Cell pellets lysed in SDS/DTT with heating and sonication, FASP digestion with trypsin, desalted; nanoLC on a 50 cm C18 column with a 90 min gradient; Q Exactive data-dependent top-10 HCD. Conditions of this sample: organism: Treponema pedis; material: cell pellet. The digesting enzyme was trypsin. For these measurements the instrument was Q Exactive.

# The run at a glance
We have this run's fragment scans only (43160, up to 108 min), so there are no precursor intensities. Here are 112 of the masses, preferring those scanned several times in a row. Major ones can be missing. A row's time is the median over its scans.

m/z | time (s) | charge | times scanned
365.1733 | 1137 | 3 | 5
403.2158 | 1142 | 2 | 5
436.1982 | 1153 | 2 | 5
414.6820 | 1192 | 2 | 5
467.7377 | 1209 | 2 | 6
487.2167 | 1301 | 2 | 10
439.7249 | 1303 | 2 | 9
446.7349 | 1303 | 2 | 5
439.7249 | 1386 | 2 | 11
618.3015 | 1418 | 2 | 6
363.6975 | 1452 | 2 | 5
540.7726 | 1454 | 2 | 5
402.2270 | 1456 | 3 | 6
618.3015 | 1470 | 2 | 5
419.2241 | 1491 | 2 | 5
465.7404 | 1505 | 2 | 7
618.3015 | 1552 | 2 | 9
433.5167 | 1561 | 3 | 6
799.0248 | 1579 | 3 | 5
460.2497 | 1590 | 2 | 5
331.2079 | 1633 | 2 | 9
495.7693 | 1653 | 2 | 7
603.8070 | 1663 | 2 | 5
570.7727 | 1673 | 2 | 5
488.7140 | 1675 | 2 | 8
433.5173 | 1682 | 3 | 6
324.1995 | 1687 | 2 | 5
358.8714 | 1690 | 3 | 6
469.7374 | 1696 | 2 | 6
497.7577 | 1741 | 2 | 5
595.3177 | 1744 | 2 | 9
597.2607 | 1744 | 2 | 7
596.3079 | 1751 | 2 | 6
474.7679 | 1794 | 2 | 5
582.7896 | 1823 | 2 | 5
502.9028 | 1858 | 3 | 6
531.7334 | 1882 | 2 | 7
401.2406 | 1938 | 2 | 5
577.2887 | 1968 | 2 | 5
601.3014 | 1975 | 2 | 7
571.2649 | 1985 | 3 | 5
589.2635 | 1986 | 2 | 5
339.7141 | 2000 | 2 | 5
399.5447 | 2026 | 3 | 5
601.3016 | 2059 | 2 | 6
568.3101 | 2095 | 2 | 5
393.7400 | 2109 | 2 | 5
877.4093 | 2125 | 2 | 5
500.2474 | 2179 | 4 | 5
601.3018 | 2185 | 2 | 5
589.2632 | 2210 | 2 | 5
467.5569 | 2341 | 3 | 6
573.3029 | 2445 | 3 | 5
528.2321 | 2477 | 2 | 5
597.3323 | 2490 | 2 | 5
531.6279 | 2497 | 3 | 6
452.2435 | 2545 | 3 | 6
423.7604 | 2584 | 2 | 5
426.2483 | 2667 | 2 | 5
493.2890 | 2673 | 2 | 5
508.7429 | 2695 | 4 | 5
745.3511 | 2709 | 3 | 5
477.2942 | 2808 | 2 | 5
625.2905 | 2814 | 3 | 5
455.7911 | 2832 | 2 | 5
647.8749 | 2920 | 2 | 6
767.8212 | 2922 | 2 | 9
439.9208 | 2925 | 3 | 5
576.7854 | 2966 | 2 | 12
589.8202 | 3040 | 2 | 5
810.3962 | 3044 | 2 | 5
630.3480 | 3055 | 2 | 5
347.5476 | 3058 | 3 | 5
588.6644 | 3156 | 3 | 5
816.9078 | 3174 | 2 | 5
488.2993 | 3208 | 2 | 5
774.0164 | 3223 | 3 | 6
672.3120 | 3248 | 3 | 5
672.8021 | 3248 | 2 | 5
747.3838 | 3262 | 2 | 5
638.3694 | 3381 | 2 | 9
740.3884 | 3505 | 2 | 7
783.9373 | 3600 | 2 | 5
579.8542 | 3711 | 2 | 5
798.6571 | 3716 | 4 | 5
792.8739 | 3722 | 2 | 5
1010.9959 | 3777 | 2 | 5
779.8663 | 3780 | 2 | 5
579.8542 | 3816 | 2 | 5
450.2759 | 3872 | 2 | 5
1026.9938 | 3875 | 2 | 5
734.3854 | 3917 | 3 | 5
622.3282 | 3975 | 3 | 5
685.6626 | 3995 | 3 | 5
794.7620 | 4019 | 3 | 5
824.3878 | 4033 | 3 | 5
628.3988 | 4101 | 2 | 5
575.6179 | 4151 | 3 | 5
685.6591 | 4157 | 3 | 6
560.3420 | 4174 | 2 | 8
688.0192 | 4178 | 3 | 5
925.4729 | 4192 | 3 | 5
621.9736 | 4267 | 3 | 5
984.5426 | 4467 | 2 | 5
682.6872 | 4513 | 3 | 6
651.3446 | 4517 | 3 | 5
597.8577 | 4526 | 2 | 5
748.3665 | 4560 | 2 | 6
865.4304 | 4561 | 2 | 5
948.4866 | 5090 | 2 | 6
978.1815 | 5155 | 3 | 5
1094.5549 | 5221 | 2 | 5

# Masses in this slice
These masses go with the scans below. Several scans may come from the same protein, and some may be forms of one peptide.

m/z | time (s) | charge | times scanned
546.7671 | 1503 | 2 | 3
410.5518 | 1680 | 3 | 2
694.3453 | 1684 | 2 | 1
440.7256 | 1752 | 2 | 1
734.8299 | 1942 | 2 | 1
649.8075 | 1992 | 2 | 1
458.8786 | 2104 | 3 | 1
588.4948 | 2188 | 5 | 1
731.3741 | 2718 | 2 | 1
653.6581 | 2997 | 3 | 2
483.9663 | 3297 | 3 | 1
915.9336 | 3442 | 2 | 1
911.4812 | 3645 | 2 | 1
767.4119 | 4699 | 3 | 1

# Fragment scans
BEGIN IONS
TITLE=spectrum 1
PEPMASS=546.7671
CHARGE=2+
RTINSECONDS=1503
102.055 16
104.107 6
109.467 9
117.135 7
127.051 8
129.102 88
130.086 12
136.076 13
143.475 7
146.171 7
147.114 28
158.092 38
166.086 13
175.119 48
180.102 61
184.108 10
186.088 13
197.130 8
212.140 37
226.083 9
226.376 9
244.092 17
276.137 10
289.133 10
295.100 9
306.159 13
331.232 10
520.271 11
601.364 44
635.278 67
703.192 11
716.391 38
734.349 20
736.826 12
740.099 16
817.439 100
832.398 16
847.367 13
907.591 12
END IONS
Fragment ions: -
Peptide candidates: none found

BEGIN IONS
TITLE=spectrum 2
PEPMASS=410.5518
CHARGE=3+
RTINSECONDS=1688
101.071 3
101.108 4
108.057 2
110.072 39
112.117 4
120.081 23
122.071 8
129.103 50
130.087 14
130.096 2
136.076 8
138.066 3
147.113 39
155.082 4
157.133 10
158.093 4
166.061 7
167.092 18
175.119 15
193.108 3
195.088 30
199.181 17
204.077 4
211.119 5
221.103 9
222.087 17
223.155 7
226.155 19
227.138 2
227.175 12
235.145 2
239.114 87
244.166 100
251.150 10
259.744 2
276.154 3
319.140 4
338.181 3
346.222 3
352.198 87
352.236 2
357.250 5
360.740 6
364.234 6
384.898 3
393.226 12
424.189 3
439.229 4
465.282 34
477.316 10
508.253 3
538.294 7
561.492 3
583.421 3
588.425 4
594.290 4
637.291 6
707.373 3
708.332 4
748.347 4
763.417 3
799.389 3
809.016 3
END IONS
Fragment ions: -
Peptide candidates: no peptide assigned

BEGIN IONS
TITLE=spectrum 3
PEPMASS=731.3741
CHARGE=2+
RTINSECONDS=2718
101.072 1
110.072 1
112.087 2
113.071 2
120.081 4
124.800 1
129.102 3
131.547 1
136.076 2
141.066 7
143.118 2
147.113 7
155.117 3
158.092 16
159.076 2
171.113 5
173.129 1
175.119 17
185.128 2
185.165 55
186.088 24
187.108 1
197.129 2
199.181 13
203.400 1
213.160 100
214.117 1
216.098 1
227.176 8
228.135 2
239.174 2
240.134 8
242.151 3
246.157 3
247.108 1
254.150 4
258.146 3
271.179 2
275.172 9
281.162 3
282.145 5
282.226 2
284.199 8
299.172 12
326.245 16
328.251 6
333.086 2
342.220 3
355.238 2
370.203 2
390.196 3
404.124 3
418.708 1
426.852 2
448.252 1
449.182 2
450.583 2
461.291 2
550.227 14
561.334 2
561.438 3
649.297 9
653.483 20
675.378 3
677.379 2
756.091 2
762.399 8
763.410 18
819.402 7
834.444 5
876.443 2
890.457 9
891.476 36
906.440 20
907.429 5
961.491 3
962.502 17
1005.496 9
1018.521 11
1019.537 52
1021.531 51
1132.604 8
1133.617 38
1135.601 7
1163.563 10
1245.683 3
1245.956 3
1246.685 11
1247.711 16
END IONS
Fragment ions: 129.102: y1-H2O, 147.113: y1, 158.092: a2, 186.088: b2, 258.146: y3-NH3, 271.179: a3, 275.172: y3, 281.162: b3-H2O, 282.145: b3-NH3, 299.172: b3, 390.196: y4, 550.227: y5, 649.297: y6, 819.402: y8, 906.440: y9, 1005.496: y10, 1163.563: y12
Peptide candidates:
1. NALGTVSGIVC[+57.0215]DGAK, 0.99
Protein: UPF0597 protein TPE_1429 (TPE_1429, S6A8J2, Treponema pedis)

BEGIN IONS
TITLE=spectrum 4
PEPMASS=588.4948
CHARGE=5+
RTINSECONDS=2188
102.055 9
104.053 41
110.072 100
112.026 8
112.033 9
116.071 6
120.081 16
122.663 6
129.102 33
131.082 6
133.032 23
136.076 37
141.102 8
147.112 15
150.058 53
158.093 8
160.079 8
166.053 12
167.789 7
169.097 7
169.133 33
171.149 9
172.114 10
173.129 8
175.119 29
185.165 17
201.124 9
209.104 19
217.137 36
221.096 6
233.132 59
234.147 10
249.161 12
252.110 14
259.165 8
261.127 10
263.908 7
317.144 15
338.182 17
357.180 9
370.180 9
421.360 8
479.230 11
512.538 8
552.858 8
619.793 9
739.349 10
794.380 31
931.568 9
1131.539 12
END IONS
Fragment ions: -
Peptide candidates: unidentified

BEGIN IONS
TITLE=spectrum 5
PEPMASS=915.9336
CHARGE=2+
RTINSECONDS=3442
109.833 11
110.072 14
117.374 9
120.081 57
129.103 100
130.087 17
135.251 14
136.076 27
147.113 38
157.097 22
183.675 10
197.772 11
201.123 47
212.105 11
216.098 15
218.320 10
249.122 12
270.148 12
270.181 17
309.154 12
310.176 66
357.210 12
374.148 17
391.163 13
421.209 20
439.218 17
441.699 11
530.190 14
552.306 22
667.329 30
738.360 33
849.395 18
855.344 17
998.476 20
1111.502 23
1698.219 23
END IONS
Fragment ions: 120.081: imm. F, 129.103: a2, 130.087: y1-NH3, 136.076: imm. Y, 147.113: y1, 157.097: b2, 201.123: int(IS), 270.181: b3, 310.176: y2, 357.210: b4, 374.148: int(NMQ), 391.163: int(FEN), 421.209: y3-H2O, 439.218: y3, 552.306: y4, 667.329: y5, 738.360: y6, 849.395: y7-NH3, 1111.502: y9
Peptide candidates:
1. GVISSFENMQADIEYK, 0.99
Protein: Outer membrane efflux protein (TPE_0412, S5ZY33, Treponema pedis)

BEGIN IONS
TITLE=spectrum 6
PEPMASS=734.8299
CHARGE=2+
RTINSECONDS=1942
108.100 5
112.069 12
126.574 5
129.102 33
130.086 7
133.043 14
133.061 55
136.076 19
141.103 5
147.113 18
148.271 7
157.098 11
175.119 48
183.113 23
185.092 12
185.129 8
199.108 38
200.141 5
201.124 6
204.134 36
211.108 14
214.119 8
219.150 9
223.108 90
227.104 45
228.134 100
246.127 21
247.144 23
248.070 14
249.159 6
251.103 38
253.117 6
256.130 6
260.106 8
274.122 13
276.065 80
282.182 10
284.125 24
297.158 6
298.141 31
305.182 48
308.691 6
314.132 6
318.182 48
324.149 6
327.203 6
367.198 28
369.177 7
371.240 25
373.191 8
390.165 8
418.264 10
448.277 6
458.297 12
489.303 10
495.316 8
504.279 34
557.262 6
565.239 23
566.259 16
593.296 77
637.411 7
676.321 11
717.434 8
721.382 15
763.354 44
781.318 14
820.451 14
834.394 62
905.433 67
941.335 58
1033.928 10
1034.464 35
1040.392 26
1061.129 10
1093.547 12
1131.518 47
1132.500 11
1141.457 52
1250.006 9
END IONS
Fragment ions: 136.076: imm. Y, 175.119: y1, 223.108: a2, 251.103: b2, 298.141: int(PEA), 314.132: int(SPE), 369.177: int(PEAA), 504.279: y4, 557.262: y11-H2O 2+, 566.259: y11 2+, 676.321: y6, 763.354: y7, 834.394: y8, 905.433: y9, 1034.464: y10, 1131.518: y11
Peptide candidates:
1. SYSPEAASGDLTDR, 0.99
Protein: UPF0597 protein TPE_1429 (TPE_1429, S6A8J2, Treponema pedis)

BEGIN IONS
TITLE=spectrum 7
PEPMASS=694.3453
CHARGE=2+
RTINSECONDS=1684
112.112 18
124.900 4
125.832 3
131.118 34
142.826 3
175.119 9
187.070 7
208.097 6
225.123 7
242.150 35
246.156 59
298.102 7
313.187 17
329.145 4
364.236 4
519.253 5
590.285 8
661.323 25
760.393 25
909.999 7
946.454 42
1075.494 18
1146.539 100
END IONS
Fragment ions: 175.119: y1, 187.070: int(EG), 225.123: b2-NH3, 242.150: b2, 246.156: y2, 313.187: b3, 329.145: int(QAE), 519.253: y5, 590.285: y6, 661.323: y7, 760.393: y8, 946.454: y10, 1075.494: y11, 1146.539: y12
Peptide candidates:
1. IQAEGEVAAASDAR, 0.99
Protein: UPF0597 protein TPE_1429 (TPE_1429, S6A8J2, Treponema pedis)

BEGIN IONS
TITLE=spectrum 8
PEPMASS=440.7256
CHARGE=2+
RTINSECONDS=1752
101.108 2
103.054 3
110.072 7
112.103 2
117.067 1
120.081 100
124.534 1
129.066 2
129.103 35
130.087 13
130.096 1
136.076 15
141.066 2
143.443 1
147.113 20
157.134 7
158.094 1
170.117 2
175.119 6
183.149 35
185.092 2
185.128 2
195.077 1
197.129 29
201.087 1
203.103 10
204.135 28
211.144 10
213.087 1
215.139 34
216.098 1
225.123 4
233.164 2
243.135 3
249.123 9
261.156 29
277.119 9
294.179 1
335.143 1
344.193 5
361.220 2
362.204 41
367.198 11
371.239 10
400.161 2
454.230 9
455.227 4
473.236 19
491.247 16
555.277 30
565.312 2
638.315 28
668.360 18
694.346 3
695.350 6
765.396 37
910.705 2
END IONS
Fragment ions: 101.108: imm. K, 120.081: imm. F, 129.103: y1-H2O, 130.087: y1-NH3, 147.113: y1, 204.135: y2, 215.139: a2, 216.098: int(TGG), 225.123: b2-H2O, 243.135: b2, 249.123: int(FE-CO), 261.156: y3, 277.119: int(FE), 344.193: y4-H2O, 362.204: y4, 367.198: y7-H2O 2+, 473.236: y5-H2O, 491.247: y5, 638.315: y6
Peptide candidates:
1. ELFETGGK, 0.99
Protein: Outer membrane efflux protein (TPE_0412, S5ZY33, Treponema pedis)

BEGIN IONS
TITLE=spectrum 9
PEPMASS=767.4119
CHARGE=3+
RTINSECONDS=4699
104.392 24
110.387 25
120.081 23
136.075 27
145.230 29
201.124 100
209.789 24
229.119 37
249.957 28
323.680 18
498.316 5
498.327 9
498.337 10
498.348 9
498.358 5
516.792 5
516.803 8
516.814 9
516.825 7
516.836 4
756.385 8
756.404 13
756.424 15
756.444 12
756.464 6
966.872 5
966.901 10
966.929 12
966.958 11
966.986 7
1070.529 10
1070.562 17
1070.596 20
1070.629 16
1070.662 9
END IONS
Fragment ions: 120.081: imm. F, 201.124: a2, 229.119: b2, 498.337: y4, 756.424: y6, 1070.596: y9
Peptide candidates:
1. DILEFANTVNLNSIEEPILR, 0.60
Protein: UPF0597 protein TPE_1429 (TPE_1429, S6A8J2, Treponema pedis), if the peptide is right

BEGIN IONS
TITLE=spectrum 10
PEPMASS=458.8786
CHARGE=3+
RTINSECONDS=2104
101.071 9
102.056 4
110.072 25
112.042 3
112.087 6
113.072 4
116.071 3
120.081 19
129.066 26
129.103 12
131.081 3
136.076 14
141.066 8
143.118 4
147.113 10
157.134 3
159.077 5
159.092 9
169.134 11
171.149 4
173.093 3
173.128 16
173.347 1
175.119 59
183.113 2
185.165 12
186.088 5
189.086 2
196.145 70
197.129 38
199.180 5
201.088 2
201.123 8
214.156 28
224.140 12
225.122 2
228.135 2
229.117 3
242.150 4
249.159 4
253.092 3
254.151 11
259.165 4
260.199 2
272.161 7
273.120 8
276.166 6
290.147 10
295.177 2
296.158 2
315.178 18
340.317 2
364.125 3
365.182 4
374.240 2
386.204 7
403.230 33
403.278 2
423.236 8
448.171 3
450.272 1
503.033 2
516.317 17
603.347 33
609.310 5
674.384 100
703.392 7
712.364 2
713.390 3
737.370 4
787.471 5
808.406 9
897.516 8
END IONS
Fragment ions: 101.071: imm. Q, 102.056: imm. E, 110.072: imm. H, 112.087: imm. R-NH3, 120.081: imm. F, 159.092: imm. W, 175.119: y1, 186.088: b2, 276.166: y2, 296.158: y4-H2O 2+, 423.236: y3, 609.310: y4, 737.370: y5, 808.406: y6
Peptide candidates:
1. NAEDHAQWFTR, 0.99
Protein: Outer membrane efflux protein (TPE_0412, S5ZY33, Treponema pedis)
Probably mixed in: QIASIIDR/2 at m/z 458.27, with 242.150: b2, 290.147: y2, 403.230: y3, 516.317: y4, 603.347: y5, 674.384: y6, 787.471: y7

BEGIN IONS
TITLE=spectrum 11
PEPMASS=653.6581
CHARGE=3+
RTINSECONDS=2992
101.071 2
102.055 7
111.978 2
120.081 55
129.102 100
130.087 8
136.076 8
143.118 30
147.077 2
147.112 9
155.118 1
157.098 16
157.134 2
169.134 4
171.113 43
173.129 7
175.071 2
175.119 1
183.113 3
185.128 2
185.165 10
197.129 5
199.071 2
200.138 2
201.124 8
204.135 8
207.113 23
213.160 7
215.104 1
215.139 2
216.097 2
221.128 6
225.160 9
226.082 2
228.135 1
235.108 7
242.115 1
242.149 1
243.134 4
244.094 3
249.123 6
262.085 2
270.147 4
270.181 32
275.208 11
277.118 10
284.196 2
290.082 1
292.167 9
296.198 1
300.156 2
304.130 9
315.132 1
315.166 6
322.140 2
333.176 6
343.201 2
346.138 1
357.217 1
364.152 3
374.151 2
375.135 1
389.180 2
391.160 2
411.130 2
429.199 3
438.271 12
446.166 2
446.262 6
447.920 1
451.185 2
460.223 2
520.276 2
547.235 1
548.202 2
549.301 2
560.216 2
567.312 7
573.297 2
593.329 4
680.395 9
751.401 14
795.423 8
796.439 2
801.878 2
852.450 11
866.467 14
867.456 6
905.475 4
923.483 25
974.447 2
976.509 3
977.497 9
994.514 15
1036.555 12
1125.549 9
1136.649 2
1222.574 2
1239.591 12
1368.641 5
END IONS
Relative to scan 5, the neutral mass is about 128.10 Da heavier. Shared peaks include scan 5's b2, b3, b4 and y1. Moved by the same mass: that scan's y2 to 438.271 (y3 here), y3 to 567.312 (y4 here), y4 to 680.395 (y5 here), y5 to 795.423 (y6 here), y6 to 866.467 (y7 here).
Fragment ions: 101.071: imm. Q, 102.055: imm. E, 120.081: imm. F, 129.102: a2, 130.087: y1-NH3, 136.076: imm. Y, 147.077: int(SS-CO), 147.112: y1, 157.098: b2, 173.129: int(IS-CO), 175.071: int(SS), 183.113: int(IS-H2O), 185.165: int(VI-CO), 201.124: int(IS), 207.113: int(SF-CO), 213.160: int(VI), 215.139: int(IE-CO), 216.097: int(EN-CO), 226.082: int(EN-H2O), 235.108: int(SF), 243.134: int(IE), 244.094: int(EN), 249.123: int(FE-CO), 270.181: b3, 275.208: y2, 277.118: int(FE), 292.167: int(YK), 300.156: int(ADI), 304.130: int(SSF-H2O), 315.132: int(QAD), 322.140: int(SSF), 346.138: int(SFE-H2O), 357.217: b4, 364.152: int(SFE), 374.151: int(NMQ), 375.135: int(ENM), 391.160: int(FEN), 429.199: int(ADIE), 438.271: y3, 446.166: int(MQAD), 549.301: y4-H2O, 567.312: y4, 573.297: b6-H2O, 680.395: y5, 795.423: y6, 801.878: y13 2+, 866.467: y7, 976.509: y8-H2O, 977.497: y8-NH3, 994.514: y8, 1125.549: y9, 1222.574: y10-NH3, 1239.591: y10, 1368.641: y11
Peptide candidates:
1. GVISSFENMQADIEYKK, 0.99
Protein: Outer membrane efflux protein (TPE_0412, S5ZY33, Treponema pedis)
Probably mixed in: AVVLATGTFLEGK/2 at m/z 653.38, with 171.113: b2, 204.135: y2, 333.176: y3, 446.262: y4, 593.329: y5, 751.401: y7, 852.450: y8, 923.483: y9

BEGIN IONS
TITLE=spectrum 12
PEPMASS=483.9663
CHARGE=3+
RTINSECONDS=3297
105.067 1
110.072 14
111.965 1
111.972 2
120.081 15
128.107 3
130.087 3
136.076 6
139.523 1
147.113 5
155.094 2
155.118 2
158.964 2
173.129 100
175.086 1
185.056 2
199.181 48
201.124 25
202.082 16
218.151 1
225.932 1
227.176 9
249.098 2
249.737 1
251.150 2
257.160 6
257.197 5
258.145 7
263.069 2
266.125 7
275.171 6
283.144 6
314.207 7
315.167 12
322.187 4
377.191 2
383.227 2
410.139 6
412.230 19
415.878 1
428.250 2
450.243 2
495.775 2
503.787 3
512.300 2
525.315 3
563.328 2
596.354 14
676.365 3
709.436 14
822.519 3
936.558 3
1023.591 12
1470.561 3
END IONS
Fragment ions: 110.072: imm. H, 130.087: y1-NH3, 147.113: y1, 173.129: a2, 199.181: int(LL-CO), 201.124: b2, 202.082: int(SN), 227.176: int(LL), 251.150: int(IH), 257.160: y2-H2O, 258.145: y2-NH3, 266.125: int(HQ), 275.171: y2, 314.207: b3, 315.167: int(ISN), 322.187: int(AIH), 412.230: y3, 428.250: int(LISN), 450.243: int(AIHQ), 503.787: y9-NH3 2+, 512.300: y9 2+, 525.315: y4, 596.354: y5, 709.436: y6, 822.519: y7, 936.558: y8, 1023.591: y9
Peptide candidates:
1. SLLISNLLAIHQK, 0.99
Protein: UPF0597 protein TPE_1429 (TPE_1429, S6A8J2, Treponema pedis)

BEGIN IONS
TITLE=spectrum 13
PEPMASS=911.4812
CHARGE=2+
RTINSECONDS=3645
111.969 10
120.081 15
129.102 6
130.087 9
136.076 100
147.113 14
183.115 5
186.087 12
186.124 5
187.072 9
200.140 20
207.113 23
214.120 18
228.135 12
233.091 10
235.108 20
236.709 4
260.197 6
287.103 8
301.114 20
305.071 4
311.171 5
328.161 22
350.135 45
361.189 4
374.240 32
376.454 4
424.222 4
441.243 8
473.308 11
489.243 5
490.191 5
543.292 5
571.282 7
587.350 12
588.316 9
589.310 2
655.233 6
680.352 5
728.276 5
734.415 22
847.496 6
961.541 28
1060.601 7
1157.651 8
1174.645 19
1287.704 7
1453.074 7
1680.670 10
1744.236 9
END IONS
Fragment ions: 120.081: imm. F, 129.102: y1-H2O, 130.087: y1-NH3, 136.076: imm. Y, 147.113: y1, 186.087: int(AN), 186.124: int(NV-CO), 187.072: int(AD), 200.140: int(NI-CO), 207.113: a2, 214.120: int(NV), 228.135: int(NI), 235.108: b2, 260.197: y2, 301.114: int(DAN), 328.161: int(NVN), 350.135: b3, 361.189: int(FNV), 374.240: y3, 441.243: int(NINV), 473.308: y4, 489.243: int(NIFN), 587.350: y5, 734.415: y6, 847.496: y7, 961.541: y8, 1060.601: y9, 1157.651: y10-NH3, 1174.645: y10
Peptide candidates:
1. YADANINVNIFNVNIK, 0.99
Protein: Outer membrane efflux protein (TPE_0412, S5ZY33, Treponema pedis)

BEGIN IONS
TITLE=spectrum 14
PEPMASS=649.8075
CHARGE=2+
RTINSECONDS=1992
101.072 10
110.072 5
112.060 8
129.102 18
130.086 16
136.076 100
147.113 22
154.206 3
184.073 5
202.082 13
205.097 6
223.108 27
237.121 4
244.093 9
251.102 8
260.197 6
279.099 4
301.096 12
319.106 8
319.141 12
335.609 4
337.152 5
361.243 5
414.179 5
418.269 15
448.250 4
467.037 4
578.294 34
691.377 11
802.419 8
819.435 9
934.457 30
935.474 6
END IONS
Fragment ions: 101.072: imm. Q, 129.102: y1-H2O, 130.086: y1-NH3, 136.076: imm. Y, 147.113: y1, 184.073: b3-H2O, 202.082: b3, 223.108: int(SY-CO), 244.093: int(DQ), 251.102: int(SY), 260.197: y2, 279.099: int(YD), 301.096: int(C[+57.0215]GT-H2O), 319.106: int(C[+57.0215]GT), 361.243: y3, 418.269: y4, 578.294: y5, 691.377: y6, 802.419: y7-NH3, 819.435: y7, 934.457: y8
Peptide candidates:
1. GGSYDQIC[+57.0215]GTIK, 0.99
Protein: UPF0597 protein TPE_1429 (TPE_1429, S6A8J2, Treponema pedis)

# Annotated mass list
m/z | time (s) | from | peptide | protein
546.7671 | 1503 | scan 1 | unknown | -
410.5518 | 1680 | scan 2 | unknown | -
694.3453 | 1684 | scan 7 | IQAEGEVAAASDAR | UPF0597 protein TPE_1429 (S6A8J2)
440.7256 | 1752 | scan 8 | ELFETGGK | Outer membrane efflux protein (S5ZY33)
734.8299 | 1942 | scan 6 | SYSPEAASGDLTDR | UPF0597 protein TPE_1429 (S6A8J2)
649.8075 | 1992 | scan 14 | GGSYDQIC[+57.0215]GTIK | UPF0597 protein TPE_1429 (S6A8J2)
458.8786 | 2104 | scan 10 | NAEDHAQWFTR | Outer membrane efflux protein (S5ZY33)
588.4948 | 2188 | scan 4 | unknown | -
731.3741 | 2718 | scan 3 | NALGTVSGIVC[+57.0215]DGAK | UPF0597 protein TPE_1429 (S6A8J2)
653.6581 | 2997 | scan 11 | GVISSFENMQADIEYKK | Outer membrane efflux protein (S5ZY33)
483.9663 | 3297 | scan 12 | SLLISNLLAIHQK | UPF0597 protein TPE_1429 (S6A8J2)
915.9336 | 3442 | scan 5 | GVISSFENMQADIEYK | Outer membrane efflux protein (S5ZY33)
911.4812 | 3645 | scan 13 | YADANINVNIFNVNIK | Outer membrane efflux protein (S5ZY33)
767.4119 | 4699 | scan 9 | DILEFANTVNLNSIEEPILR (uncertain) | UPF0597 protein TPE_1429 (S6A8J2), if the peptide is right

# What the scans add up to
- Scans 3, 6, 7, 12 and 14: 5 peptides of UPF0597 protein TPE_1429 (TPE_1429, S6A8J2, Treponema pedis). These scans cover residues 164-177, 243-256, 298-310 and 338-364 of its 431 residues. Scan 9 may belong here too.
- Scans 5, 8, 10, 11 and 13: 5 peptides of Outer membrane efflux protein (TPE_0412, S5ZY33, Treponema pedis). These scans cover residues 433-460 and 465-488 of its 488 residues.